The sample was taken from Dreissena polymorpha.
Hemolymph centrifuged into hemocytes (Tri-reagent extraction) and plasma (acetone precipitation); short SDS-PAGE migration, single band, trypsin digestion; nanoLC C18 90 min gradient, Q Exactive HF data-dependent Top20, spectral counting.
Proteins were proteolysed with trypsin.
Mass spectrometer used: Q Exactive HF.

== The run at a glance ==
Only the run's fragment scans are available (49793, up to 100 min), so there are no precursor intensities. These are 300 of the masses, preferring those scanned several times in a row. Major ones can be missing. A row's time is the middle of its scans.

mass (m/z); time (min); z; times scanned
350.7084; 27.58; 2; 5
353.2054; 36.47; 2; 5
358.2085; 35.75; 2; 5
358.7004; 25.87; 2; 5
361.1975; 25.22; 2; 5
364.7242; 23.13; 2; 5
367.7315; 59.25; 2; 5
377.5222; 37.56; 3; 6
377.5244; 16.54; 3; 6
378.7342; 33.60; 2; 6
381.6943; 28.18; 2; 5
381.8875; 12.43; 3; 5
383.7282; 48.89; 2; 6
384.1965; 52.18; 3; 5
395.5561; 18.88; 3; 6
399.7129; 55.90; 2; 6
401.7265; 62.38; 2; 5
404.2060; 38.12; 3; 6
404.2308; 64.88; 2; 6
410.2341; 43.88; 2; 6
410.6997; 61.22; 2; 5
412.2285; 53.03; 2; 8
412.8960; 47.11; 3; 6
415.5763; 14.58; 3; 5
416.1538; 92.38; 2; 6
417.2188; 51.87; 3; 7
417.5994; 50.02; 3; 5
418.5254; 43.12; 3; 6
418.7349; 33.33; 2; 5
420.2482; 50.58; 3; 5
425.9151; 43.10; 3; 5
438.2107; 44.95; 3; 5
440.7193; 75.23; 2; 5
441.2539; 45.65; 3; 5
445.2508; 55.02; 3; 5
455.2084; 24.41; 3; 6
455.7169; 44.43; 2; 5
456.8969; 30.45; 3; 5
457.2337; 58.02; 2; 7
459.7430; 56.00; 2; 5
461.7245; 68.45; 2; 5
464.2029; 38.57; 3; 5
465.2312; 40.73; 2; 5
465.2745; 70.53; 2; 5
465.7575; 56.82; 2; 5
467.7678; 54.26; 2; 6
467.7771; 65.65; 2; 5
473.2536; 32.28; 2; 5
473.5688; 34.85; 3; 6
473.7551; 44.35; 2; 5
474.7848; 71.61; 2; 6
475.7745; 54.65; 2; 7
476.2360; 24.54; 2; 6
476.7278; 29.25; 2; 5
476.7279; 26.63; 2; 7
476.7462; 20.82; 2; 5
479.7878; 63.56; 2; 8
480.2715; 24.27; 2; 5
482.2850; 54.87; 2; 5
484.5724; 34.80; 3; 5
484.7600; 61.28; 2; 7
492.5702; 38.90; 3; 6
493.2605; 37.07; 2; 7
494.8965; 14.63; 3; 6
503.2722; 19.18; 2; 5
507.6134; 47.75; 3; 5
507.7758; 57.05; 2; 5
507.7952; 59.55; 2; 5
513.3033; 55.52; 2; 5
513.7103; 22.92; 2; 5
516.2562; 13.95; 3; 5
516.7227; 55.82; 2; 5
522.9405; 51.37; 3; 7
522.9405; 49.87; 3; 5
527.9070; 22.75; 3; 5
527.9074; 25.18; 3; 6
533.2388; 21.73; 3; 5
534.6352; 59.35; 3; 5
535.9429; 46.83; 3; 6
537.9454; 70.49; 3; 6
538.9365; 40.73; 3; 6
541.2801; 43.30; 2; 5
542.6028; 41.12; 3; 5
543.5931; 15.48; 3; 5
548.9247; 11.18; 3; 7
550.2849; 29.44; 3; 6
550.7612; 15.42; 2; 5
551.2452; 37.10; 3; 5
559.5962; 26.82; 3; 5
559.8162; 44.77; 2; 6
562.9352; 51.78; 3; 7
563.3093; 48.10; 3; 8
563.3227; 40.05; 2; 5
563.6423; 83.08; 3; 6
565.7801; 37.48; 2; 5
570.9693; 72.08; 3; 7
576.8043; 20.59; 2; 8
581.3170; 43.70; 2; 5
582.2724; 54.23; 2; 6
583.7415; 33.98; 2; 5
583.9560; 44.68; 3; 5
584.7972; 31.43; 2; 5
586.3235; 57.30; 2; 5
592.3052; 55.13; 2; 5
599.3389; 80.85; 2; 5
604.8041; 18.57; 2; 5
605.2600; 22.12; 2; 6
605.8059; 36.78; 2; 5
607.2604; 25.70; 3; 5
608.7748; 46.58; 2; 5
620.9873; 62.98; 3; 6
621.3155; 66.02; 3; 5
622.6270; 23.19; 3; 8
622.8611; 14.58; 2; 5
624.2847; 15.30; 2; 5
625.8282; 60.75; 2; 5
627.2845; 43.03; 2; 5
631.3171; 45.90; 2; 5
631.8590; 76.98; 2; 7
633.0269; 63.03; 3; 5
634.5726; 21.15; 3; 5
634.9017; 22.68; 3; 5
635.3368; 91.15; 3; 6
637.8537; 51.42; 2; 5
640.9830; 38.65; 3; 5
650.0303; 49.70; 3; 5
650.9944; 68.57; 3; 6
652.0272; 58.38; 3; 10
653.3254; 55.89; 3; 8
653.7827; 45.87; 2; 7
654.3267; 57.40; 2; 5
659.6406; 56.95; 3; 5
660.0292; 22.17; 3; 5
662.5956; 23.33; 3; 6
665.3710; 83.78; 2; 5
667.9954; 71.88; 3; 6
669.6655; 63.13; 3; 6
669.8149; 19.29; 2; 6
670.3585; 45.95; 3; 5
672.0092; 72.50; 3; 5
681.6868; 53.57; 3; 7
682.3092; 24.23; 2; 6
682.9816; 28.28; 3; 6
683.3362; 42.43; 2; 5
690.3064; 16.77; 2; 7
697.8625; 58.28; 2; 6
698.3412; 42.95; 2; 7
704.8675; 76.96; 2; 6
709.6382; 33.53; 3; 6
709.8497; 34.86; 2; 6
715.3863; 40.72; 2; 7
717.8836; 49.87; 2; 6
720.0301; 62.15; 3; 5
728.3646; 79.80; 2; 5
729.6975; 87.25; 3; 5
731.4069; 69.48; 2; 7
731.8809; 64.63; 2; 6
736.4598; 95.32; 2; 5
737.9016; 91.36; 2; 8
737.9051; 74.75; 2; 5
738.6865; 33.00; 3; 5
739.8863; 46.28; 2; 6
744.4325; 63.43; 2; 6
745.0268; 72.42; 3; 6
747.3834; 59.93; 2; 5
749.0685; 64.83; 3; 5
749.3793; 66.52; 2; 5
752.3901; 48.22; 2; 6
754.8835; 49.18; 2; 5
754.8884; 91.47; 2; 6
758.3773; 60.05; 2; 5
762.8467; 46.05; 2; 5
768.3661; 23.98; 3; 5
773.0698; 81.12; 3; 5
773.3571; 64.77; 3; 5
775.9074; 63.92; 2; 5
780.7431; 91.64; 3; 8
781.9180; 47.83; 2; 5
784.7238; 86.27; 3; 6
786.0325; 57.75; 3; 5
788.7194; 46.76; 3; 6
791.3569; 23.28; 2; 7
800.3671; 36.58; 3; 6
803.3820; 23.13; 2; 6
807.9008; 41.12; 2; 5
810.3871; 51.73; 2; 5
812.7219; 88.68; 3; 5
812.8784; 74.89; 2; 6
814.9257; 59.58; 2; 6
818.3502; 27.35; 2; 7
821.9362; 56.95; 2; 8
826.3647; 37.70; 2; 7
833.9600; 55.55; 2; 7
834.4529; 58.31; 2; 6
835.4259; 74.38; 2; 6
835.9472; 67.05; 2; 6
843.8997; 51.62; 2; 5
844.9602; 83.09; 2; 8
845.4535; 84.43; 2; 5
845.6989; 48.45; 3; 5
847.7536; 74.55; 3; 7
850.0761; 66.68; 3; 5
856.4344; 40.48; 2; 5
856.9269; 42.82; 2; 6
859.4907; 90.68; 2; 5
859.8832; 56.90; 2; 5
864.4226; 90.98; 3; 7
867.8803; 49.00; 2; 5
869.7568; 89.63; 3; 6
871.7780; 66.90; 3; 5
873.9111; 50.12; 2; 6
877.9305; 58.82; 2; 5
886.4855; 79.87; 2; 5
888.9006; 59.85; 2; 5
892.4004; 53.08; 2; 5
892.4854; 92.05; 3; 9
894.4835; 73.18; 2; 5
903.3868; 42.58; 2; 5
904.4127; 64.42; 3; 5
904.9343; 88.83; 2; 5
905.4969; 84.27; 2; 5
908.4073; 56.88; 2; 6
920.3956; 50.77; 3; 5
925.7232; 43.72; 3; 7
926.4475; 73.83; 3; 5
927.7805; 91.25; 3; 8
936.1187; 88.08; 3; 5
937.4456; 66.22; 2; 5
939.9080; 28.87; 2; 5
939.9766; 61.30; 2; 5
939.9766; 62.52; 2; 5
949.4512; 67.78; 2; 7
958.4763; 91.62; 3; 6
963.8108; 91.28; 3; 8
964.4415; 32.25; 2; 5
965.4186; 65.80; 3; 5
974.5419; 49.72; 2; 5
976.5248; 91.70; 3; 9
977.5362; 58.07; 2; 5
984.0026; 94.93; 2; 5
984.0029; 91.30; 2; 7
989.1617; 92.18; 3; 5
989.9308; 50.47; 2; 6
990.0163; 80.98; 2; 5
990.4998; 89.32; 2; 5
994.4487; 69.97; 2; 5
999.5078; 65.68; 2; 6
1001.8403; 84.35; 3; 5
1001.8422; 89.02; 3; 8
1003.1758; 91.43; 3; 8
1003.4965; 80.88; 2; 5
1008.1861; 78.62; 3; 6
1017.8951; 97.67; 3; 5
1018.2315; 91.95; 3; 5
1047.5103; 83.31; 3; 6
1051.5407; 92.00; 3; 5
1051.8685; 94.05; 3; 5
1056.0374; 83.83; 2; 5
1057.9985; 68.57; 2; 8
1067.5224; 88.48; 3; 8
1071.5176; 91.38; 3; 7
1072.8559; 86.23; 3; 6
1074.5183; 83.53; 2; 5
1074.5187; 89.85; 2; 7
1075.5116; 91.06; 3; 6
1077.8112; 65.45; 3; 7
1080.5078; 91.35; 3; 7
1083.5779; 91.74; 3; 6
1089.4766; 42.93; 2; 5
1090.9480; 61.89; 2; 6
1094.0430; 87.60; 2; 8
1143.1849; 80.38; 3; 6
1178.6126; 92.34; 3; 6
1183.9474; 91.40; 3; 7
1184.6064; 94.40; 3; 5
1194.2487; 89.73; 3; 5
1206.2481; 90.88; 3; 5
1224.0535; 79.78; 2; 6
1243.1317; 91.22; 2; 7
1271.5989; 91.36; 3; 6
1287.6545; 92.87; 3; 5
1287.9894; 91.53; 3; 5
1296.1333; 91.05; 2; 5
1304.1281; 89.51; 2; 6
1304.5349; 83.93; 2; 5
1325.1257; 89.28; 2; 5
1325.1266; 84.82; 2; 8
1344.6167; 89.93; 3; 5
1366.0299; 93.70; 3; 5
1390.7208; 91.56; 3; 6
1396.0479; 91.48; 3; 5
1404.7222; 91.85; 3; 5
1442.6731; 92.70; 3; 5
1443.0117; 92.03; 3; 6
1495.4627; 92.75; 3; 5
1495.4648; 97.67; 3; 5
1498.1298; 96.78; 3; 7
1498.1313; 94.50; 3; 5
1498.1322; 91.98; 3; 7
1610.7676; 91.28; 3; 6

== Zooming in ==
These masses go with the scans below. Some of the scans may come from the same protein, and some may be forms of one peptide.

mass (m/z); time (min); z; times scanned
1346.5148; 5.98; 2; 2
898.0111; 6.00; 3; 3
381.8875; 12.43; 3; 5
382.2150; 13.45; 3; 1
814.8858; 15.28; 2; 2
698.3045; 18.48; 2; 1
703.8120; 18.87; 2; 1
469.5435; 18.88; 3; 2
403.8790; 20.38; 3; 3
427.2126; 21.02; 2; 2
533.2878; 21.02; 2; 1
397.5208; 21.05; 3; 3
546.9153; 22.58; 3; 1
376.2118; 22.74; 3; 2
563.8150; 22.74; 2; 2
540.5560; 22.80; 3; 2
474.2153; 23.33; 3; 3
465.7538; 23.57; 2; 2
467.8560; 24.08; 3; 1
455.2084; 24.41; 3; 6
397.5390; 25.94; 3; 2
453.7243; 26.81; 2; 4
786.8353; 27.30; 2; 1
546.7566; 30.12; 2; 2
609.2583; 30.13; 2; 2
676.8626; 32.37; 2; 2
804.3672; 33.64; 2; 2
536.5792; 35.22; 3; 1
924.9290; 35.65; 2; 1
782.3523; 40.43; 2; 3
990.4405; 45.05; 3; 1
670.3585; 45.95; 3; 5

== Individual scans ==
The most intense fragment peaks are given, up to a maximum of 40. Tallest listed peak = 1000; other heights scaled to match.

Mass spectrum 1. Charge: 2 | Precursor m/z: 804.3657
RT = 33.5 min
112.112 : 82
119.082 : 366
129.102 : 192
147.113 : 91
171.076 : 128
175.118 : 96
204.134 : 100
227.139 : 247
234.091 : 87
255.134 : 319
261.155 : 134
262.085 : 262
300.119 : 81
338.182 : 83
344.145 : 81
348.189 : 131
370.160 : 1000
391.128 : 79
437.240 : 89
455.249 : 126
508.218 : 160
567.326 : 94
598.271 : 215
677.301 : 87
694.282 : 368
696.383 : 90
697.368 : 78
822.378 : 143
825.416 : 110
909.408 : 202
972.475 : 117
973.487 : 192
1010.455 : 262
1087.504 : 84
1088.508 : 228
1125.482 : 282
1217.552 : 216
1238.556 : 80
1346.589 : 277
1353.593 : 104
Fragment annotation:
  147.113 y1
  204.134 y2
  261.155 y3
  348.189 y4
  508.218 y5
  694.282 y7
  822.378 y8
  909.408 y9
  1010.455 y10
  1125.482 y11
  1238.556 y12
  1353.593 y13
  677.301 y13++
  255.134 b2
  370.160 b3
  598.271 b5
  129.102 y1-H2O
  112.112 a1
  227.139 a2
  344.145 int(DDL)
Interpretation: [Delta:H(2)C(2)]-LDDLDTSKGEC[Carbamidomethyl]SGGK
Match confidence: 85%

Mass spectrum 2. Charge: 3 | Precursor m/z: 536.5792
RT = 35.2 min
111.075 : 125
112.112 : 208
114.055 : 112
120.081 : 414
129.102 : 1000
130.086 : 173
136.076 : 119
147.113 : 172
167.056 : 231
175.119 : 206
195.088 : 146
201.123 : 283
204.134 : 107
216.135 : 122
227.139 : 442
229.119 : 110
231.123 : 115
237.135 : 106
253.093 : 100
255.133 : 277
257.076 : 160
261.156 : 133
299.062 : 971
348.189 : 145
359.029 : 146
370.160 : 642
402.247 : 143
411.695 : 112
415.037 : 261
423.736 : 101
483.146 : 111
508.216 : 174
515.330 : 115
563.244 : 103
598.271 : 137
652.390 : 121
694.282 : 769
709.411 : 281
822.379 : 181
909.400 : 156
The same neutral mass as scan 1, in a different charge state, but 2 min later. Shared peaks include scan 1's y1, y2, y3, y4, y5, y7, y8 and y9.
Fragment annotation:
  147.113 y1
  204.134 y2
  261.156 y3
  348.189 y4
  508.216 y5
  694.282 y7
  822.379 y8
  411.695 y8++
  909.400 y9
  563.244 y11++
  255.133 b2
  370.160 b3
  598.271 b5
  129.102 y1-H2O
  130.086 y1-NH3
  112.112 a1
  227.139 a2
  201.123 int(DL-CO)
  216.135 int(SK)
  229.119 int(DL)
Interpretation: [Delta:H(2)C(2)]-LDDLDTSKGEC[Carbamidomethyl]SGGK
Match confidence: 90%

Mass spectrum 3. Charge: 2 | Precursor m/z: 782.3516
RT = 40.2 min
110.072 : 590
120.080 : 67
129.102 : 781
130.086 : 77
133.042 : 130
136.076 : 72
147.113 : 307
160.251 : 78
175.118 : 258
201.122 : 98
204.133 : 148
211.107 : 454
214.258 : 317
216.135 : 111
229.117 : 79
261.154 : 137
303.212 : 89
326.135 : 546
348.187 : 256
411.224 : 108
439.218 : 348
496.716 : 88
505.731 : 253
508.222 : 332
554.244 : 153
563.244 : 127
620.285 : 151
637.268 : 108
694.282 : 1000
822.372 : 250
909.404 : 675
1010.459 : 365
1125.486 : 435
Relative to scan 2, the neutral mass is about 44.03 Da lighter. Shared peaks include scan 2's y2, y3, y4, y5, y7, y8, y9 and y11++. Moved by the same mass: that scan's b2 to 211.107, b3 to 326.135, b5 to 554.244.
Fragment annotation:
  147.113 y1
  204.133 y2
  261.154 y3
  348.187 y4
  508.222 y5
  637.268 y6
  694.282 y7
  822.372 y8
  909.404 y9
  1010.459 y10
  505.731 y10++
  1125.486 y11
  563.244 y11++
  211.107 b2
  326.135 b3
  439.218 b4
  554.244 b5
  129.102 y1-H2O
  130.086 y1-NH3
  411.224 a4
  201.122 int(DL-CO)
  216.135 int(SK)
  229.117 int(DL)
  133.042 immonium C(cam)
Interpretation: LD[Dehydrated]DLDTSKGEC[Carbamidomethyl]SGGK
Match confidence: 75%
Not ruled out: LDD[Dehydrated]LDTSKGEC[Carbamidomethyl]SGGK (10%)

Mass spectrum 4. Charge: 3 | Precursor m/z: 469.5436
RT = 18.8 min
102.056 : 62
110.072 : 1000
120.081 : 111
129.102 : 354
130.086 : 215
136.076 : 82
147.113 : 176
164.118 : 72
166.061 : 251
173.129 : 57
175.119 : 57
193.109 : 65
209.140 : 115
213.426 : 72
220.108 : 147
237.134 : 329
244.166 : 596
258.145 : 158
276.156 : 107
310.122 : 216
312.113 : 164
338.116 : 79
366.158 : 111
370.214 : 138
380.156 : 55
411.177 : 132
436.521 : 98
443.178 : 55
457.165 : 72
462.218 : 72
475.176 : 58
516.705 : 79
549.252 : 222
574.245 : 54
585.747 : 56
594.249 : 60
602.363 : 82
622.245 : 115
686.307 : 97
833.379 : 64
Fragment annotation: -
Interpretation: unknown

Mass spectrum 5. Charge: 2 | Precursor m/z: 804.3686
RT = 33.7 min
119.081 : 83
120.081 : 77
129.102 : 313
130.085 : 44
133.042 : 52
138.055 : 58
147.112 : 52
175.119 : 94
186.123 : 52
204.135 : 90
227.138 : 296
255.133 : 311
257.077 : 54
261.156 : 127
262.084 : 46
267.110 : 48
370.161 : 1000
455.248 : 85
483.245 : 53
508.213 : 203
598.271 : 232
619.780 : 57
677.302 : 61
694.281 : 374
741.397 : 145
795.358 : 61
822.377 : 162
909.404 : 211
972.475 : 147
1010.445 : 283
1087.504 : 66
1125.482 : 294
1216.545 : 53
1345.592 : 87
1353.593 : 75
Same precursor as scan 1 and at about the same time. The peaks in common include scan 1's y3, y5, y7, y8, y9, y11, y13 and y13++.
Fragment annotation:
  147.112 y1
  204.135 y2
  261.156 y3
  508.213 y5
  694.281 y7
  822.377 y8
  909.404 y9
  1125.482 y11
  619.780 y12++
  1353.593 y13
  677.302 y13++
  255.133 b2
  370.161 b3
  483.245 b4
  598.271 b5
  129.102 y1-H2O
  130.085 y1-NH3
  186.123 y2-H2O
  227.138 a2
  455.248 a4
  795.358 prec-H2O++
  133.042 immonium C(cam)
Interpretation: [Delta:H(2)C(2)]-LDDLDTSKGEC[Carbamidomethyl]SGGK
Match confidence: 90%

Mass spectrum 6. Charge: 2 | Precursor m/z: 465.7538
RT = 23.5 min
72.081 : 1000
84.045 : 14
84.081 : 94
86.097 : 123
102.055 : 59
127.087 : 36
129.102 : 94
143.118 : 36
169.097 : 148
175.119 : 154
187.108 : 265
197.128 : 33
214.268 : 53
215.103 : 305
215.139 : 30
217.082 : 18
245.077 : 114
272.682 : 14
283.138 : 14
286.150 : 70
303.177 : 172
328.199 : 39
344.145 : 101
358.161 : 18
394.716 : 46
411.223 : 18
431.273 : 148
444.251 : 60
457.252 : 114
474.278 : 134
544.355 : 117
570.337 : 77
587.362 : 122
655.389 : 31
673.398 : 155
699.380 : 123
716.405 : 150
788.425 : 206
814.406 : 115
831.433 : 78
Fragment annotation:
  175.119 y1
  303.177 y2
  474.278 y3
  587.362 y4
  716.405 y5
  831.433 y6
  215.103 b2
  344.145 b3
  286.150 y2-NH3
  457.252 y3-NH3
  570.337 y4-NH3
  699.380 y5-NH3
  814.406 y6-NH3
  187.108 a2
  217.082 int(DE-CO)
  245.077 int(DE)
  358.161 int(DEL)
  72.081 immonium V
  84.045 immonium E-H2O
  86.097 immonium L/I
  102.055 immonium E
Interpretation: VDELK[Carbamyl]QR
Match confidence: 90%

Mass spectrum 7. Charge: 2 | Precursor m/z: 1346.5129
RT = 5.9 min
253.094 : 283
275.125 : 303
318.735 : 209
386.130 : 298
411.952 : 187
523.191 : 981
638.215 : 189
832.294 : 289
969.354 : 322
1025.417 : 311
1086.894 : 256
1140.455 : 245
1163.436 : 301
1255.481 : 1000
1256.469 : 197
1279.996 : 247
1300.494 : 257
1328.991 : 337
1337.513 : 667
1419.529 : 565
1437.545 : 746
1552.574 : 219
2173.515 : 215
Fragment annotation:
  386.130 y3
  523.191 y4
  638.215 y5
  832.294 y7
  969.354 y8
  1163.436 y10
  1300.494 y11
  1437.545 y12
  1552.574 y13
  1025.417 b10
  1140.455 b11
  1255.481 b12
  1279.996 b23++
  1419.529 y12-H2O
  1086.894 y19-H2O++
  1337.513 prec-H2O++
  253.094 int(HD)
  275.125 int(HH)
Interpretation: IADSDSSPHDDDHHGHHGHDHHDD
Match confidence: 90%

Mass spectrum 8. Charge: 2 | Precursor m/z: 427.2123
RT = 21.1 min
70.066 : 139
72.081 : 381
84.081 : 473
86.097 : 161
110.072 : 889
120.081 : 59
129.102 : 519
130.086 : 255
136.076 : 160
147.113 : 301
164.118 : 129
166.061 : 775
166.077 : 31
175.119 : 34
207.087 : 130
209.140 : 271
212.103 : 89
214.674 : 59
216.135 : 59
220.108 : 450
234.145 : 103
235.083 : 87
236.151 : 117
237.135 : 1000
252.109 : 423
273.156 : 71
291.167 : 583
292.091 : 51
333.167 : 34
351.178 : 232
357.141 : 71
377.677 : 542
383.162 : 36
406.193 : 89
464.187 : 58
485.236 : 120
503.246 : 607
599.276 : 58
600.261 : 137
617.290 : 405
Fragment annotation:
  147.113 y1
  234.145 y2
  291.167 y3
  406.193 y4
  503.246 y5
  617.290 y6
  377.677 y7++
  237.135 b2
  351.178 b3
  129.102 y1-H2O
  130.086 y1-NH3
  216.135 y2-H2O
  273.156 y3-H2O
  485.236 y5-H2O
  599.276 y6-H2O
  600.261 y6-NH3
  333.167 b3-H2O
  209.140 a2
  212.103 int(NP)
  252.109 int(HN)
  357.141 int(PDGS)
  464.187 int(HNPD)
  70.066 immonium P
  72.081 immonium V
  84.081 immonium K-NH3
  110.072 immonium H
Interpretation: VHNPDGSK
Match confidence: 99%

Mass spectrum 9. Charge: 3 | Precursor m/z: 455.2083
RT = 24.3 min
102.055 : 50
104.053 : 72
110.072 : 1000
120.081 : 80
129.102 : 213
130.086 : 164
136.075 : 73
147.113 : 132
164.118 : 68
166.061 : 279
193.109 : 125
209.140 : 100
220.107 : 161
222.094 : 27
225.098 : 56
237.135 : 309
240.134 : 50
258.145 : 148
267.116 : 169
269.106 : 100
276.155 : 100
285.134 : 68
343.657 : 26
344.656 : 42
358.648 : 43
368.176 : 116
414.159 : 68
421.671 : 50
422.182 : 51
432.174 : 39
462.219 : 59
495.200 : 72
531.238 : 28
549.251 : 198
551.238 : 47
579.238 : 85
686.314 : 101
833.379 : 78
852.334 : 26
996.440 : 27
Fragment annotation:
  147.113 y1
  276.155 y2
  462.219 y4
  549.251 y5
  686.314 y6
  343.657 y6++
  833.379 y7
  996.440 y8
  422.182 y10+++
  237.135 b2
  368.176 b3
  531.238 b4
  129.102 y1-H2O
  130.086 y1-NH3
  258.145 y2-H2O
  209.140 a2
  225.098 int(HS)
  269.106 int(HM)
  285.134 int(FH)
  579.238 int(HMYF)
  102.055 immonium E
  104.053 immonium M
  110.072 immonium H
  120.081 immonium F
  136.075 immonium Y
Interpretation: VHMYFHSGEEK
Match confidence: 99%

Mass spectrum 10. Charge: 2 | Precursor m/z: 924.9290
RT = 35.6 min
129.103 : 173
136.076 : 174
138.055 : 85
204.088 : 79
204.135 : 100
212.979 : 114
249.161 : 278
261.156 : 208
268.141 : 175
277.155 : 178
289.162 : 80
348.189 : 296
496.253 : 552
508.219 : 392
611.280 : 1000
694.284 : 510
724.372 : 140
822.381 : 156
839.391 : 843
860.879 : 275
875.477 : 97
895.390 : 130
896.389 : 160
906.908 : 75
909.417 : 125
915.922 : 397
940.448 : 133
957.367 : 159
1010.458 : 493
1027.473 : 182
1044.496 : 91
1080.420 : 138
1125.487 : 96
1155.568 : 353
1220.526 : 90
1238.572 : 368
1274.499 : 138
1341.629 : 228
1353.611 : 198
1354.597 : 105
Relative to scan 5, the neutral mass is about 241.12 Da heavier. Shared peaks include that scan's y2, y3, y5, y7, y8, y9, y11 and y13. Shifted by that mass: that scan's b2 to 496.253 (b4 here), b3 to 611.280 (b5 here), b5 to 839.391 (b7 here).
Fragment annotation:
  204.135 y2
  261.156 y3
  348.189 y4
  508.219 y5
  694.284 y7
  822.381 y8
  909.417 y9
  1010.458 y10
  1125.487 y11
  1238.572 y12
  1353.611 y13
  268.141 b2
  496.253 b4
  611.280 b5
  839.391 b7
  940.448 b8
  1027.473 b9
  1155.568 b10
  1341.629 b12
  129.103 y1-H2O
  915.922 prec-H2O++
Interpretation: [Gln->pyro-Glu]-QRLDDLDTSKGEC[Carbamidomethyl]SGGK
Match confidence: 90%

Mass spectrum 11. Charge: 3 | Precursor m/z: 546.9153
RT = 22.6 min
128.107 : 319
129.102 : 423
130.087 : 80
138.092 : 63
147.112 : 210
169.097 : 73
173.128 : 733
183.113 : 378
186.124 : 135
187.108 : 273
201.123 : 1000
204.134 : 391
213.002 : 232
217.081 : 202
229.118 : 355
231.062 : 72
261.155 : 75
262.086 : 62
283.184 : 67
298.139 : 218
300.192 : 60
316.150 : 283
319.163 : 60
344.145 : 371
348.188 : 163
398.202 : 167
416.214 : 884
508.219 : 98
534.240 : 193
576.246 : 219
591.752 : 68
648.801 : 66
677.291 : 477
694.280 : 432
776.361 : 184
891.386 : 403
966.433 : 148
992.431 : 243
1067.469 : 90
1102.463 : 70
Compared with scan 5, the neutral mass is about 31.00 Da heavier. The peaks in common include scan 5's y1, y2, y3, y5 and y7.
Fragment annotation:
  147.112 y1
  204.134 y2
  261.155 y3
  348.188 y4
  508.219 y5
  694.280 y7
  966.433 y9
  1067.469 y10
  534.240 y10++
  591.752 y11++
  229.118 b2
  344.145 b3
  129.102 y1-H2O
  130.087 y1-NH3
  186.124 y2-H2O
  187.108 y2-NH3
  201.123 a2
  316.150 a3
  217.081 int(DT)
  231.062 int(DD)
Interpretation: LDDLDTSK[Carbamidomethyl]GEC[Carbamidomethyl]SGGK
Match confidence: 70%

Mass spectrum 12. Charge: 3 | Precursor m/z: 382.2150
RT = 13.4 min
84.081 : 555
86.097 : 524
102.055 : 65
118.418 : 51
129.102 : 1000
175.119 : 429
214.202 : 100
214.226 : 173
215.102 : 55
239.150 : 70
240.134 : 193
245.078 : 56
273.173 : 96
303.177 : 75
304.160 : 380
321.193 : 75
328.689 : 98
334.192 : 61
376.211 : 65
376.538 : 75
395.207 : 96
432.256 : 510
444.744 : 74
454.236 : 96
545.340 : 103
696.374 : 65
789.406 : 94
Fragment annotation:
  175.119 y1
  304.160 y2
  432.256 y3
  545.340 y4
  273.173 y4++
  789.406 y6
  395.207 y6++
  444.744 y7++
  328.689 y5-H2O++
  239.150 b2-H2O
  240.134 b2-NH3
  376.211 prec-H2O+++
  376.538 prec-NH3+++
  215.102 int(VD)
  245.078 int(DE)
  84.081 immonium K-NH3
  86.097 immonium L/I
  102.055 immonium E
Interpretation: QKVDELKQ[Deamidated]R
Match confidence: 99%

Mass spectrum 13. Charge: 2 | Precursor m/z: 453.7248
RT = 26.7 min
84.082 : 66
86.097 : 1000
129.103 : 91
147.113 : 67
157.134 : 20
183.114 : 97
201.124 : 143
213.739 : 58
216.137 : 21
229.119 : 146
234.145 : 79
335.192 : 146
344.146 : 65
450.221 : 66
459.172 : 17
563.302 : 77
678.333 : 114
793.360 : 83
Fragment annotation:
  147.113 y1
  234.145 y2
  335.192 y3
  450.221 y4
  563.302 y5
  678.333 y6
  793.360 y7
  229.119 b2
  344.146 b3
  129.103 y1-H2O
  216.137 y2-H2O
  201.124 a2
  459.172 int(DDLD)
  84.082 immonium K-NH3
  86.097 immonium L/I
Interpretation: LDDLDTSK
Match confidence: 99%

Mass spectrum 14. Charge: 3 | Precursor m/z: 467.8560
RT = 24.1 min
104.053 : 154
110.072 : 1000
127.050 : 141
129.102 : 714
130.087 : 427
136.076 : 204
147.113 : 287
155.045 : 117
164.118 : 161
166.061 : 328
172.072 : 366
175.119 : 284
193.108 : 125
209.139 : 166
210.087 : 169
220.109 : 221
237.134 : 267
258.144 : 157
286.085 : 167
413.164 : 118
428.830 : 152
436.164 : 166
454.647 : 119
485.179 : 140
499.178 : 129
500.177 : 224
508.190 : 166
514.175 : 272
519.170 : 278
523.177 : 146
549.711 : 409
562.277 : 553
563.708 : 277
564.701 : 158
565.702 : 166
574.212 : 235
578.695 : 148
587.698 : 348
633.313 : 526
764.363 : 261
Fragment annotation:
  147.113 y1
  436.164 y7++
  237.134 b2
  563.708 b9++
  129.102 y1-H2O
  130.087 y1-NH3
  258.144 y2-H2O
  574.212 y9-H2O++
  209.139 a2
  104.053 immonium M
  110.072 immonium H
  136.076 immonium Y
Interpretation: VHMYFHSGEEK + a calcium ion in place of two protons (+37.947 Da) (site open)
Match confidence: 40%

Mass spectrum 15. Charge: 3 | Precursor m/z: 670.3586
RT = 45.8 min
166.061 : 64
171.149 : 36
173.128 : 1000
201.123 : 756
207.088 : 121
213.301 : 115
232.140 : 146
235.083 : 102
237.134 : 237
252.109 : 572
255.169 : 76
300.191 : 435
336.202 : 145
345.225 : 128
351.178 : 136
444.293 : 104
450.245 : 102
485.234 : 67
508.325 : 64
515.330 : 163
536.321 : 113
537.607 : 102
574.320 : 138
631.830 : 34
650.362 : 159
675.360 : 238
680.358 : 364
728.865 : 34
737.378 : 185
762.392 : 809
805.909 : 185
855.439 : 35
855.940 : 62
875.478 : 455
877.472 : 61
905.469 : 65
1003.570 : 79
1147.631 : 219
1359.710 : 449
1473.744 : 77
Fragment annotation:
  232.140 y2
  345.225 y3
  444.293 y4
  515.330 y5
  675.360 y6
  762.392 y7
  875.478 y8
  1003.570 y9
  1147.631 y11
  574.320 y11++
  631.830 y12++
  1359.710 y13
  680.358 y13++
  1473.744 y14
  737.378 y14++
  805.909 y15++
  855.439 y16++
  201.123 b2
  300.191 b3
  536.321 b5
  650.362 b6
  728.865 y14-NH3++
  173.128 a2
  508.325 a5
  237.134 int(VH)
  252.109 int(HN)
  336.202 int(VVH)
  351.178 int(VHN)
  450.245 int(VVHN)
  485.234 int(PDGSK)
  855.940 y16++ 13C
Interpretation: SIVVHNPDGSKLSC[Carbamidomethyl]AVIGR
Match confidence: 99%

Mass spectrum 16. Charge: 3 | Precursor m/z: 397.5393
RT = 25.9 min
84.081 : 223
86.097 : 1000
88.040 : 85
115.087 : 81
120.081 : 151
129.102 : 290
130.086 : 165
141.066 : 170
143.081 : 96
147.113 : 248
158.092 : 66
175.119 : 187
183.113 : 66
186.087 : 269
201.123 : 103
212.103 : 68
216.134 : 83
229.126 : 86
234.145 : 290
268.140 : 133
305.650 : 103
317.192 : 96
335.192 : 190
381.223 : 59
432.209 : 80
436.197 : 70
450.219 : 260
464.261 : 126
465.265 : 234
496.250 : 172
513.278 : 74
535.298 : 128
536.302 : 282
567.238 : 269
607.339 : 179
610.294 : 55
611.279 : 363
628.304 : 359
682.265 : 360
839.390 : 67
Relative to scan 13, this peptide measures about 284.16 Da heavier. Shared peaks include scan 13's y1, y2, y3 and y4. Moved by the same mass: scan 13's b2 to 513.278 (b4 here), b3 to 628.304 (b5 here).
Fragment annotation:
  147.113 y1
  234.145 y2
  335.192 y3
  450.219 y4
  513.278 b4
  628.304 b5
  129.102 y1-H2O
  130.086 y1-NH3
  216.134 y2-H2O
  432.209 y4-H2O
  268.140 b2-NH3
  381.223 b3-NH3
  496.250 b4-NH3
  610.294 b5-H2O
  611.279 b5-NH3
  305.650 b5-H2O++
  839.390 b7-NH3
  84.081 immonium K-NH3
  86.097 immonium L/I
  88.040 immonium D
Interpretation: QRLDDLDTSK
Match confidence: 99%
Likely also present: GGAAAFAAR/2 at m/z 396.21, with y1 175.119, b3 186.087, y3 317.192, y4 464.261, y5 535.298

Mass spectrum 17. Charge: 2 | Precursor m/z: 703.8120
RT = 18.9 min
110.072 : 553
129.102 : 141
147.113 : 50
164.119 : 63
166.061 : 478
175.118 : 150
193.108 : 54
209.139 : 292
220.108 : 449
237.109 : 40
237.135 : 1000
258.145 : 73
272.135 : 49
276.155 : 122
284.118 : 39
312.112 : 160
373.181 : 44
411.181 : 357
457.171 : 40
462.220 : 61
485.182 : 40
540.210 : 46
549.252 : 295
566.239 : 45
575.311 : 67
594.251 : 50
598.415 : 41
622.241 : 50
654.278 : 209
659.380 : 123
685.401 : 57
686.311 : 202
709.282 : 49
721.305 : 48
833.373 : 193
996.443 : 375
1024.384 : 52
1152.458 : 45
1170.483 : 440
Fragment annotation: -
Interpretation: no confident match

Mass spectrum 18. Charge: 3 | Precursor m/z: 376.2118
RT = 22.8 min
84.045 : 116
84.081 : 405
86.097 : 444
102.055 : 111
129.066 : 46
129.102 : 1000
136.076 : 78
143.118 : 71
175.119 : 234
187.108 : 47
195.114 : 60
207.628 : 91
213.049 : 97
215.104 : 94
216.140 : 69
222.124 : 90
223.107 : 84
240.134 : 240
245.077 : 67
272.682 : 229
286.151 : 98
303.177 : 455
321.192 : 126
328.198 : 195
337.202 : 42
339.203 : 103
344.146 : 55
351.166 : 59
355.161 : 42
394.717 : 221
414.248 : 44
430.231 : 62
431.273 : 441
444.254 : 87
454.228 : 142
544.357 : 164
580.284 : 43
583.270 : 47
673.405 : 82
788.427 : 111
Fragment annotation:
  175.119 y1
  303.177 y2
  431.273 y3
  216.140 y3++
  544.357 y4
  272.682 y4++
  673.405 y5
  337.202 y5++
  788.427 y6
  394.717 y6++
  444.254 y7++
  240.134 b2
  339.203 b3
  454.228 b4
  583.270 b5
  286.151 y2-NH3
  414.248 y3-NH3
  207.628 y3-NH3++
  328.198 y5-H2O++
  222.124 b2-H2O
  223.107 b2-NH3
  321.192 b3-H2O
  84.045 a1
  187.108 int(VD-CO)
  215.104 int(VD)
  245.077 int(DE)
  344.146 int(VDE)
  84.081 immonium K-NH3
  86.097 immonium L/I
  102.055 immonium E
Interpretation: [Gln->pyro-Glu]-QKVDELKQR
Match confidence: 99%

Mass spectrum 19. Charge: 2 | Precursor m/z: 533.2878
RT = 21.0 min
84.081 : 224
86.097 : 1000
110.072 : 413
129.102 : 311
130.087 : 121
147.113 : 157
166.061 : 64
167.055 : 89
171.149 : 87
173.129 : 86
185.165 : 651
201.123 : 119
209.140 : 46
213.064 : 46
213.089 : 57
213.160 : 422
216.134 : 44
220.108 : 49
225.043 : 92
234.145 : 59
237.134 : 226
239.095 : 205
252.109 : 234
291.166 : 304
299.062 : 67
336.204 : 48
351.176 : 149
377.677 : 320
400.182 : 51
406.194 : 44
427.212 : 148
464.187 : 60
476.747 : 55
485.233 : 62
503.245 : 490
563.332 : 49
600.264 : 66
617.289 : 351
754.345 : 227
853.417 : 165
Compared with scan 8, this peptide measures about 212.15 Da heavier. Shared peaks include scan 8's y1, y2, y3, y4, y5, y6 and y7++. Shifted by that mass: that scan's b3 to 563.332 (b5 here).
Fragment annotation:
  147.113 y1
  234.145 y2
  291.166 y3
  406.194 y4
  503.245 y5
  617.289 y6
  754.345 y7
  377.677 y7++
  853.417 y8
  427.212 y8++
  476.747 y9++
  213.160 b2
  563.332 b5
  129.102 y1-H2O
  130.087 y1-NH3
  216.134 y2-H2O
  485.233 y5-H2O
  600.264 y6-NH3
  185.165 a2
  209.140 int(VH-CO)
  213.089 int(PD)
  237.134 int(VH)
  252.109 int(HN)
  336.204 int(VVH)
  351.176 int(VHN)
  464.187 int(HNPD)
  84.081 immonium K-NH3
  86.097 immonium L/I
  110.072 immonium H
Interpretation: IVVHNPDGSK
Match confidence: 99%

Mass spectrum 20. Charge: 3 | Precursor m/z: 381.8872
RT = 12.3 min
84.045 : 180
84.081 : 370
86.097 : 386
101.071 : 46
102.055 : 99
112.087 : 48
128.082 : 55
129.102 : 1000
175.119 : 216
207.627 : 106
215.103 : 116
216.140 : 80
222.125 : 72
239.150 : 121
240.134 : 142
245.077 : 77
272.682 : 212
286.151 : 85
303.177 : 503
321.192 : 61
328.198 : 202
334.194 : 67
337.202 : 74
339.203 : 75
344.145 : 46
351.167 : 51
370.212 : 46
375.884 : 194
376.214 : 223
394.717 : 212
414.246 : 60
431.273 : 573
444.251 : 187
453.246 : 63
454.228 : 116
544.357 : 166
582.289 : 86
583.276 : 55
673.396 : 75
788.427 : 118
Against scan 12, this peptide measures about 0.98 Da lighter. Recurring here: that scan's y1. Moved by the same mass, divided by the ion's charge: that scan's y2 to 303.177, y3 to 431.273, y4 to 544.357, y4++ to 272.682, y6 to 788.427.
Fragment annotation:
  175.119 y1
  303.177 y2
  431.273 y3
  216.140 y3++
  544.357 y4
  272.682 y4++
  673.396 y5
  337.202 y5++
  788.427 y6
  394.717 y6++
  444.251 y7++
  286.151 y2-NH3
  414.246 y3-NH3
  207.627 y3-NH3++
  328.198 y5-H2O++
  239.150 b2-H2O
  240.134 b2-NH3
  339.203 b3-NH3
  453.246 b4-H2O
  454.228 b4-NH3
  582.289 b5-H2O
  583.276 b5-NH3
  101.071 a1
  375.884 prec-H2O+++
  376.214 prec-NH3+++
  215.103 int(VD)
  245.077 int(DE)
  344.145 int(VDE)
  84.045 immonium E-H2O
  84.081 immonium K-NH3
  86.097 immonium L/I
  102.055 immonium E
  112.087 immonium R-NH3
Interpretation: QKVDELKQR
Match confidence: 99%

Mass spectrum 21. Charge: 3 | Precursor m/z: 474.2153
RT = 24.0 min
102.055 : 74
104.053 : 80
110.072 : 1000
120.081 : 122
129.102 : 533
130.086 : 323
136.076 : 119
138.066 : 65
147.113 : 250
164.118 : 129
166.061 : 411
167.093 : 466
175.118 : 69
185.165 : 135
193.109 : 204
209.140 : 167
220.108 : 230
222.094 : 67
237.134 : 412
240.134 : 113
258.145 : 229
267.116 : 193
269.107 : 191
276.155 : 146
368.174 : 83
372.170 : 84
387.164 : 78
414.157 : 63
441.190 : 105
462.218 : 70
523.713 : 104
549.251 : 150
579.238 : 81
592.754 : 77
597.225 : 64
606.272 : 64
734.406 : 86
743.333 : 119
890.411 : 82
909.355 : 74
Compared with scan 9, this peptide measures about 57.02 Da heavier. The peaks in common include that scan's b2, b3, y1, y2, y4 and y5. Moved by the same mass, divided by the ion's charge: scan 9's y6 to 743.333, y6++ to 372.170, y7 to 890.411, y10+++ to 441.190.
Fragment annotation:
  147.113 y1
  276.155 y2
  462.218 y4
  549.251 y5
  743.333 y6
  372.170 y6++
  890.411 y7
  592.754 y9++
  441.190 y10+++
  237.134 b2
  368.174 b3
  129.102 y1-H2O
  130.086 y1-NH3
  258.145 y2-H2O
  209.140 a2
  269.107 int(HM)
  579.238 int(HMYF)
  102.055 immonium E
  104.053 immonium M
  110.072 immonium H
  120.081 immonium F
  136.076 immonium Y
Interpretation: VHMYFH[Carbamidomethyl]SGEEK
Match confidence: 75%

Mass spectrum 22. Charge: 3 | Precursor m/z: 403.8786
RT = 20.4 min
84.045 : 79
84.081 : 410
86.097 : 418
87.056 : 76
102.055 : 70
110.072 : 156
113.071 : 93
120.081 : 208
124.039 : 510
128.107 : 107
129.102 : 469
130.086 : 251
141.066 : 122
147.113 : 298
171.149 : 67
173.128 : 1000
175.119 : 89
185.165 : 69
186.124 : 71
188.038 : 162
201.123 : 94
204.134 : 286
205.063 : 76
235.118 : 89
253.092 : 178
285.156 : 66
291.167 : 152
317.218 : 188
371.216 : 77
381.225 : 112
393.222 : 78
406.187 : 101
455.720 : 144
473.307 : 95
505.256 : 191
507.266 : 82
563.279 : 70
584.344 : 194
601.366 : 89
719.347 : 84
Relative to scan 19, this peptide measures about 144.05 Da heavier. Recurring here: scan 19's y1, y3 and y4.
Fragment annotation:
  147.113 y1
  291.167 y3
  406.187 y4
  455.720 y8++
  505.256 y9++
  201.123 b2
  129.102 y1-H2O
  130.086 y1-NH3
  173.128 a2
  393.222 int(VVH[Carbamidomethyl])
  507.266 int(VVH[Carbamidomethyl]N)
  84.081 immonium K-NH3
  86.097 immonium L/I
  87.056 immonium N
  110.072 immonium H
Interpretation: SIVVH[Carbamidomethyl]NPDGSK
Match confidence: 55%
Not ruled out: SIVVHNPD[Carbamidomethyl]GSK (15%)

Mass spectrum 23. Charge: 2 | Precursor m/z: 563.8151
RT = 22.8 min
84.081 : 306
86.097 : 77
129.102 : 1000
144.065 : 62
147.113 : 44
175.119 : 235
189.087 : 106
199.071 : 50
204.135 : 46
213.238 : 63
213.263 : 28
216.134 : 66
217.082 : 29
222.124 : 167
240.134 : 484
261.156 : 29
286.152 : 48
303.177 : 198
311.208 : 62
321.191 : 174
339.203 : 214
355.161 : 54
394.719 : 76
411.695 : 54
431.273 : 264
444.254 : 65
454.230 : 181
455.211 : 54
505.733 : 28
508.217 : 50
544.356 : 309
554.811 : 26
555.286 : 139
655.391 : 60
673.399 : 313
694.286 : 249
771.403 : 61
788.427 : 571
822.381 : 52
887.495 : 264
Same neutral mass as scan 18, at another charge and at about the same time. Shared peaks include that scan's y1, y2, y3, y4, y5, y6, y6++ and y7++.
Fragment annotation:
  175.119 y1
  303.177 y2
  431.273 y3
  544.356 y4
  673.399 y5
  788.427 y6
  394.719 y6++
  887.495 y7
  444.254 y7++
  240.134 b2
  339.203 b3
  454.230 b4
  286.152 y2-NH3
  655.391 y5-H2O
  771.403 y6-NH3
  222.124 b2-H2O
  321.191 b3-H2O
  311.208 a3
  554.811 prec-H2O++
  84.081 immonium K-NH3
  86.097 immonium L/I
Interpretation: [Gln->pyro-Glu]-QKVDELKQR
Match confidence: 99%

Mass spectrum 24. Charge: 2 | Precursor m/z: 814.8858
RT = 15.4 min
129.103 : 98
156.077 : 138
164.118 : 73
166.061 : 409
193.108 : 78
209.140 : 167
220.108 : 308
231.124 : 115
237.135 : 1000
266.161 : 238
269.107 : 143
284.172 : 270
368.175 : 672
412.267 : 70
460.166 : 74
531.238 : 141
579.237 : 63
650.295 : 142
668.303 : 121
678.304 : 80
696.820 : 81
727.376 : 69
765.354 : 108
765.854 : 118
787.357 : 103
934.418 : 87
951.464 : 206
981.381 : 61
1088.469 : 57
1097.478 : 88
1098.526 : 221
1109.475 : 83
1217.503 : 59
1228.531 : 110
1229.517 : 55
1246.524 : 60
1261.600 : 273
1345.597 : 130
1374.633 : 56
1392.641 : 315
Compared with scan 9, this peptide measures about 265.15 Da heavier. Recurring here: scan 9's b2, b3 and b4. Shifted by that mass: scan 9's y1 to 412.267 (y3 here), y4 to 727.376 (y6 here), y6 to 951.464 (y8 here), y7 to 1098.526 (y9 here), y8 to 1261.600 (y10 here).
Fragment annotation:
  284.172 y2
  412.267 y3
  727.376 y6
  951.464 y8
  1098.526 y9
  1261.600 y10
  1392.641 y11
  696.820 y11++
  765.354 y12++
  237.135 b2
  368.175 b3
  531.238 b4
  678.304 b5
  1088.469 b9
  1217.503 b10
  1345.597 b11
  129.103 y1-H2O
  266.161 y2-H2O
  1374.633 y11-H2O
  209.140 a2
  269.107 int(HM)
  579.237 int(HMYF)
  765.854 y12++ 13C
Interpretation: VHMYFHSGEEKHK
Match confidence: 99%

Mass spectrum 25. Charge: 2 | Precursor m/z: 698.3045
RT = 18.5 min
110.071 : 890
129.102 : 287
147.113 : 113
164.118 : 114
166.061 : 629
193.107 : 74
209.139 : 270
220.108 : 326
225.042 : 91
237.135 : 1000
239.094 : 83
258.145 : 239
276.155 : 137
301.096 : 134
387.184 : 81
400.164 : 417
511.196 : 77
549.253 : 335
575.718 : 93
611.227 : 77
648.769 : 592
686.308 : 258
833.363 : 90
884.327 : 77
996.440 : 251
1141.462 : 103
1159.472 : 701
Against scan 9, this peptide measures about 31.99 Da heavier. Shared peaks include scan 9's b2, y1, y2, y5, y6 and y8. Shifted by that mass: that scan's b3 to 400.164.
Fragment annotation:
  147.113 y1
  276.155 y2
  549.253 y5
  686.308 y6
  996.440 y8
  1159.472 y9
  648.769 y10++
  237.135 b2
  400.164 b3
  129.102 y1-H2O
  258.145 y2-H2O
  387.184 y3-H2O
  1141.462 y9-H2O
  209.139 a2
  301.096 int(HM[Dioxidation])
  611.227 int(HM[Dioxidation]YF)
  110.071 immonium H
Interpretation: VHM[Dioxidation]YFHSGEEK
Match confidence: 90%

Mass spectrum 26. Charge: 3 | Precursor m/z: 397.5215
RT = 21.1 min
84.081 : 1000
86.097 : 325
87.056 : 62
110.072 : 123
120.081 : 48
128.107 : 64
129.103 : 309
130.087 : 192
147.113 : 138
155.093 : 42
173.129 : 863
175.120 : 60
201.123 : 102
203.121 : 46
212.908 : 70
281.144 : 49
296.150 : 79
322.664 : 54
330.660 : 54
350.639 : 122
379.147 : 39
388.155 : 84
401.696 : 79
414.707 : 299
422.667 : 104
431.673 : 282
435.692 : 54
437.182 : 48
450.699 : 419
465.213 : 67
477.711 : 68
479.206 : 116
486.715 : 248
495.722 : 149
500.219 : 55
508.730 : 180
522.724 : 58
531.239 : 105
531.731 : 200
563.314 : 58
Fragment annotation: -
Interpretation: unidentified

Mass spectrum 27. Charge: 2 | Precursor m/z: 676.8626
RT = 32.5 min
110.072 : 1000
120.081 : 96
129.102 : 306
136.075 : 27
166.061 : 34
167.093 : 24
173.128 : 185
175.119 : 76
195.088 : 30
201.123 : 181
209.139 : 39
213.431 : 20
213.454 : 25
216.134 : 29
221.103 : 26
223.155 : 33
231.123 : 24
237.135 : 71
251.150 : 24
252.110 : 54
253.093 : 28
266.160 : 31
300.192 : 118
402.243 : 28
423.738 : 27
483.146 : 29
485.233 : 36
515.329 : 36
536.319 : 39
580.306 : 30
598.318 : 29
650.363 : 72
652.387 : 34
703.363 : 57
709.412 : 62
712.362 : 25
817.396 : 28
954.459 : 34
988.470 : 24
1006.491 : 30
Compared with scan 15, this peptide measures about 656.34 Da lighter. The peaks in common include that scan's b2, b3, b5 and b6. Moved by the same mass: scan 15's y13 to 703.363 (y7 here), y14 to 817.396 (y8 here).
Fragment annotation:
  703.363 y7
  817.396 y8
  954.459 y9
  201.123 b2
  300.192 b3
  536.319 b5
  650.363 b6
  1006.491 b10
  173.128 a2
  209.139 int(VH-CO)
  216.134 int(SK)
  237.135 int(VH)
  252.110 int(HN)
  485.233 int(PDGSK)
  598.318 int(PDGSKL)
  110.072 immonium H
Interpretation: SIVVHNPDGSKLS
Match confidence: 99%

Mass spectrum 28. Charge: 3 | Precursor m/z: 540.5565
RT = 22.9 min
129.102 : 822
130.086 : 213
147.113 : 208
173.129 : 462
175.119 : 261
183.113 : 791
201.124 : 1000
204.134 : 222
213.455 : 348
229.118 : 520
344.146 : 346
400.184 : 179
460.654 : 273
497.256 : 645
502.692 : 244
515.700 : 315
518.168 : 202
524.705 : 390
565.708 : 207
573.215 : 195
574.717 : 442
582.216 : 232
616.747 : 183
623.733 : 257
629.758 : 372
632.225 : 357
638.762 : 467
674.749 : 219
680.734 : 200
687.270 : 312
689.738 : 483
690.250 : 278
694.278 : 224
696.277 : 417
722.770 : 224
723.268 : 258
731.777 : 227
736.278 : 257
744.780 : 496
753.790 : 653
Relative to scan 13, the neutral mass is about 713.21 Da heavier. The peaks in common include that scan's b2, b3 and y1.
Fragment annotation:
  147.113 y1
  204.134 y2
  524.705 y10++
  582.216 y11++
  638.762 y12++
  696.277 y13++
  753.790 y14++
  229.118 b2
  344.146 b3
  129.102 y1-H2O
  130.086 y1-NH3
  515.700 y10-H2O++
  573.215 y11-H2O++
  629.758 y12-H2O++
  687.270 y13-H2O++
  744.780 y14-H2O++
  201.124 a2
Interpretation: LDDLDTSKGEC[Carbamidomethyl]SGGK, carrying a calcium ion in place of two protons (+37.947 Da) at an undetermined site
Match confidence: 90%

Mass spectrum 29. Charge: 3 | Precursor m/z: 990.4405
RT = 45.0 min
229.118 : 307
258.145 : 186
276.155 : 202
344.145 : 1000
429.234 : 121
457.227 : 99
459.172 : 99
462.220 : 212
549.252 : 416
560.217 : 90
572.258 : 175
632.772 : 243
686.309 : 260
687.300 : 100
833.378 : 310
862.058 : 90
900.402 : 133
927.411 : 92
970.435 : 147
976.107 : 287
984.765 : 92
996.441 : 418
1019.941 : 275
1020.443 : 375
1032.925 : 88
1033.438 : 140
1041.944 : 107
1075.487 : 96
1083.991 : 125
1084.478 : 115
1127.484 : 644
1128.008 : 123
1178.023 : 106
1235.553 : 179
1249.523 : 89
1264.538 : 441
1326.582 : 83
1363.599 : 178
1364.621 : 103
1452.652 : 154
Fragment annotation: -
Interpretation: no confident match

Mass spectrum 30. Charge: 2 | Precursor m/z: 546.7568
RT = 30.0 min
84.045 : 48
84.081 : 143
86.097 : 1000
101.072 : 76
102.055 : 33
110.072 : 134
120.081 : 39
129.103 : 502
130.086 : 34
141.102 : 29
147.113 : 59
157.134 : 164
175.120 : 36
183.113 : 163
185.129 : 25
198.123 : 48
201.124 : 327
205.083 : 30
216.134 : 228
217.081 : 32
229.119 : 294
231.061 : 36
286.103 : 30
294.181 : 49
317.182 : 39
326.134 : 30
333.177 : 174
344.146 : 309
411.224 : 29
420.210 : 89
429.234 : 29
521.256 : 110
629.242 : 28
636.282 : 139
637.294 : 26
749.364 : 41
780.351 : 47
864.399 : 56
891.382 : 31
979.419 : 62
Compared with scan 13, the neutral mass is about 186.06 Da heavier. The peaks in common include scan 13's b2 and b3. Moved by the same mass: that scan's y1 to 333.177 (y3 here), y2 to 420.210 (y4 here), y3 to 521.256 (y5 here), y4 to 636.282 (y6 here), y5 to 749.364 (y7 here).
Fragment annotation:
  205.083 y2
  333.177 y3
  420.210 y4
  521.256 y5
  636.282 y6
  749.364 y7
  864.399 y8
  979.419 y9
  229.119 b2
  344.146 b3
  326.134 b3-H2O
  201.124 a2
  198.123 int(SK-H2O)
  216.134 int(SK)
  217.081 int(DT)
  231.061 int(DD)
  317.182 int(TSK)
  84.045 immonium E-H2O
  84.081 immonium K-NH3
  86.097 immonium L/I
  102.055 immonium E
Interpretation: LDDLDTSKGE
Match confidence: 99%

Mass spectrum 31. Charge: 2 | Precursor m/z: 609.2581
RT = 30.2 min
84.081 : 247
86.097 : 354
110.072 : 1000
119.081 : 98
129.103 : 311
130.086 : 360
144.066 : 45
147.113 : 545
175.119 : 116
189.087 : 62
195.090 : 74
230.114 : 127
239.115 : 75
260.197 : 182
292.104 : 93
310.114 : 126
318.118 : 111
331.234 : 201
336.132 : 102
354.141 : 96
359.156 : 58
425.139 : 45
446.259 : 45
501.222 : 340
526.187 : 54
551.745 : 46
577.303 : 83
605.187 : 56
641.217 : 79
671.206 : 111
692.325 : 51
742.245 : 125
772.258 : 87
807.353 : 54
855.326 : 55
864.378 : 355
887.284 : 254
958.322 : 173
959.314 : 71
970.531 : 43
Fragment annotation:
  147.113 y1
  260.197 y2
  331.234 y3
  446.259 y4
  577.303 y5
  692.325 y6
  807.353 y7
  864.378 y8
  501.222 y9++
  551.745 y10++
  354.141 b3
  526.187 b5
  641.217 b6
  772.258 b7
  887.284 b8
  958.322 b9
  129.103 y1-H2O
  130.086 y1-NH3
  336.132 b3-H2O
  189.087 a2
  239.115 int(TH)
  310.114 int(HGD)
  425.139 int(HGDD)
  84.081 immonium K-NH3
  86.097 immonium L/I
  110.072 immonium H
Interpretation: DTHGDDMDALK
Match confidence: 99%

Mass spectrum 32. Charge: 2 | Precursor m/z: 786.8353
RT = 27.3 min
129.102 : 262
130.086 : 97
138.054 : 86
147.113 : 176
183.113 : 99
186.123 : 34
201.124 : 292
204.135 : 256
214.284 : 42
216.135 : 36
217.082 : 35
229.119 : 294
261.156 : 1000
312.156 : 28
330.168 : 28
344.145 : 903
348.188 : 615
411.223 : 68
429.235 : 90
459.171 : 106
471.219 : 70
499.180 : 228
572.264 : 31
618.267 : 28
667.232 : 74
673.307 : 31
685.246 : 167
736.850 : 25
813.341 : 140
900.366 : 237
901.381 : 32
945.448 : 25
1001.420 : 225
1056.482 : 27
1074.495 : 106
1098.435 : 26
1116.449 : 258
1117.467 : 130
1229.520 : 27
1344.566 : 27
Compared with scan 2, this peptide measures about 35.06 Da lighter. Recurring here: scan 2's y1, y2, y3 and y4.
Fragment annotation:
  147.113 y1
  204.135 y2
  261.156 y3
  348.188 y4
  499.180 y5
  685.246 y7
  813.341 y8
  900.366 y9
  1001.420 y10
  1116.449 y11
  1344.566 y13
  229.119 b2
  344.145 b3
  673.307 b6
  945.448 b9
  1074.495 b10
  129.102 y1-H2O
  130.086 y1-NH3
  186.123 y2-H2O
  667.232 y7-H2O
  1098.435 y11-H2O
  1056.482 b10-H2O
  201.124 a2
  216.135 int(SK)
  217.082 int(DT)
  312.156 int(LDT-H2O)
  330.168 int(LDT)
  459.171 int(DDLD)
Interpretation: LDDLDTSKGEC[Trioxidation]SGGK
Match confidence: 90%

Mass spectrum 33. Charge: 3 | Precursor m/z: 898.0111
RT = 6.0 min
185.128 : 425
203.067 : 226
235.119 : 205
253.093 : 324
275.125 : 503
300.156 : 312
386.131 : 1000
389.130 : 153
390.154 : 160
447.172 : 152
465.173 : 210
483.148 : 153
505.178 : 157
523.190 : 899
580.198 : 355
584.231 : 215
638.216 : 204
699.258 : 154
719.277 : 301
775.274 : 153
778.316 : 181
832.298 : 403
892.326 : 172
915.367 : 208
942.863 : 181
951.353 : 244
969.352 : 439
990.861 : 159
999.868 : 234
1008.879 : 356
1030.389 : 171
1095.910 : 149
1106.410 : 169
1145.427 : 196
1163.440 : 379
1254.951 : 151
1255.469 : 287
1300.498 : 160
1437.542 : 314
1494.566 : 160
The same neutral mass as scan 7, in a different charge state and at about the same time. Recurring here: that scan's y3, y4, y5, y7, y8, y10, y11 and y12.
Fragment annotation:
  386.131 y3
  523.190 y4
  638.216 y5
  775.274 y6
  832.298 y7
  969.352 y8
  1106.410 y9
  1163.440 y10
  1300.498 y11
  1437.542 y12
  719.277 y12++
  1008.879 y17++
  1095.910 y19++
  185.128 b2
  300.156 b3
  1255.469 b12
  505.178 y4-H2O
  253.093 y4-H2O++
  951.353 y8-H2O
  1145.427 y10-H2O
  999.868 y17-H2O++
  892.326 prec-NH3+++
  203.067 int(DS)
  235.119 int(PH)
  275.125 int(HH)
  389.130 int(ADSD)
  390.154 int(DHH)
  447.172 int(DHHG)
  465.173 int(PHDD)
  483.148 int(HDDD)
  580.198 int(PHDDD)
Interpretation: IADSDSSPHDDDHHGHHGHDHHDD
Match confidence: 99%

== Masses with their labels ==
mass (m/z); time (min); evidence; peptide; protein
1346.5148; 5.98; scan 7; IADSDSSPHDDDHHGHHGHDHHDD; Superoxide dismutase copper/zinc binding domain-containing protein (A0A9D4JL19)
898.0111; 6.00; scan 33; IADSDSSPHDDDHHGHHGHDHHDD; Superoxide dismutase copper/zinc binding domain-containing protein (A0A9D4JL19)
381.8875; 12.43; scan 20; QKVDELKQR; Superoxide dismutase copper/zinc binding domain-containing protein (A0A9D4JL19)
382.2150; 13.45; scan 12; QKVDELKQ[Deamidated]R; Superoxide dismutase copper/zinc binding domain-containing protein (A0A9D4JL19)
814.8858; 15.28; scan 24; VHMYFHSGEEKHK; Superoxide dismutase copper/zinc binding domain-containing protein (A0A9D4JL19)
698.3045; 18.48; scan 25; VHM[Dioxidation]YFHSGEEK; Superoxide dismutase copper/zinc binding domain-containing protein (A0A9D4JL19)
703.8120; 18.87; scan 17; unassigned; -
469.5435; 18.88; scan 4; unassigned; -
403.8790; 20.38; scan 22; SIVVH[Carbamidomethyl]NPDGSK (uncertain); Superoxide dismutase copper/zinc binding domain-containing protein (A0A9D4JL19), if the peptide is right
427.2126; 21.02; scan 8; VHNPDGSK; Superoxide dismutase copper/zinc binding domain-containing protein (A0A9D4JL19)
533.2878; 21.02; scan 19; IVVHNPDGSK; Superoxide dismutase copper/zinc binding domain-containing protein (A0A9D4JL19)
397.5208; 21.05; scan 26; unassigned; -
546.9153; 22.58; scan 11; LDDLDTSK[Carbamidomethyl]GEC[Carbamidomethyl]SGGK (uncertain); Superoxide dismutase copper/zinc binding domain-containing protein (A0A9D4JL19), if the peptide is right
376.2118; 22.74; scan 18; [Gln->pyro-Glu]-QKVDELKQR; Superoxide dismutase copper/zinc binding domain-containing protein (A0A9D4JL19)
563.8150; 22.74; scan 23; [Gln->pyro-Glu]-QKVDELKQR; Superoxide dismutase copper/zinc binding domain-containing protein (A0A9D4JL19)
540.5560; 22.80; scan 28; LDDLDTSKGEC[Carbamidomethyl]SGGK with a calcium ion in place of two protons (+37.947 Da) (unlocalised); Superoxide dismutase copper/zinc binding domain-containing protein (A0A9D4JL19)
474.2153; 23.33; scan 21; VHMYFH[Carbamidomethyl]SGEEK (uncertain); Superoxide dismutase copper/zinc binding domain-containing protein (A0A9D4JL19), if the peptide is right
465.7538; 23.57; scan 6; VDELK[Carbamyl]QR; Superoxide dismutase copper/zinc binding domain-containing protein (A0A9D4JL19)
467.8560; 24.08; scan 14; VHMYFHSGEEK with a calcium ion in place of two protons (+37.947 Da); the site is not settled (only a guess); Superoxide dismutase copper/zinc binding domain-containing protein (A0A9D4JL19), if the peptide is right
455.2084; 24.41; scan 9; VHMYFHSGEEK; Superoxide dismutase copper/zinc binding domain-containing protein (A0A9D4JL19)
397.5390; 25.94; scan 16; QRLDDLDTSK; Superoxide dismutase copper/zinc binding domain-containing protein (A0A9D4JL19)
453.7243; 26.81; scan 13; LDDLDTSK; Superoxide dismutase copper/zinc binding domain-containing protein (A0A9D4JL19)
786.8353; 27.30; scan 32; LDDLDTSKGEC[Trioxidation]SGGK; Superoxide dismutase copper/zinc binding domain-containing protein (A0A9D4JL19)
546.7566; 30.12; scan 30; LDDLDTSKGE; Superoxide dismutase copper/zinc binding domain-containing protein (A0A9D4JL19)
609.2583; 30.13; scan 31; DTHGDDMDALK; Superoxide dismutase copper/zinc binding domain-containing protein (A0A9D4JL19)
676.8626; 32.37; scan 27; SIVVHNPDGSKLS; Superoxide dismutase copper/zinc binding domain-containing protein (A0A9D4JL19)
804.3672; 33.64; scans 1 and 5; [Delta:H(2)C(2)]-LDDLDTSKGEC[Carbamidomethyl]SGGK; Superoxide dismutase copper/zinc binding domain-containing protein (A0A9D4JL19)
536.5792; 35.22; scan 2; [Delta:H(2)C(2)]-LDDLDTSKGEC[Carbamidomethyl]SGGK; Superoxide dismutase copper/zinc binding domain-containing protein (A0A9D4JL19)
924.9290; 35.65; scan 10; [Gln->pyro-Glu]-QRLDDLDTSKGEC[Carbamidomethyl]SGGK; Superoxide dismutase copper/zinc binding domain-containing protein (A0A9D4JL19)
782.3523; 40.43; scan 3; LD[Dehydrated]DLDTSKGEC[Carbamidomethyl]SGGK (site uncertain); Superoxide dismutase copper/zinc binding domain-containing protein (A0A9D4JL19)
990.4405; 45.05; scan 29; unassigned; -
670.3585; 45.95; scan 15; SIVVHNPDGSKLSC[Carbamidomethyl]AVIGR; Superoxide dismutase copper/zinc binding domain-containing protein (A0A9D4JL19)

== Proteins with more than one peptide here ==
- Scans 1, 2, 3, 5, 6, 7, 8, 9, 10, 12, 13, 15, 16, 18, 19, 20, 23, 24, 25, 27, 28, 30, 31, 32 and 33: 15 peptides of Superoxide dismutase copper/zinc binding domain-containing protein (DPMN_117744, A0A9D4JL19). These scans cover residues 43-90 and 223-265 of its 268 residues. Scans 11, 14, 21 and 22 may belong here too.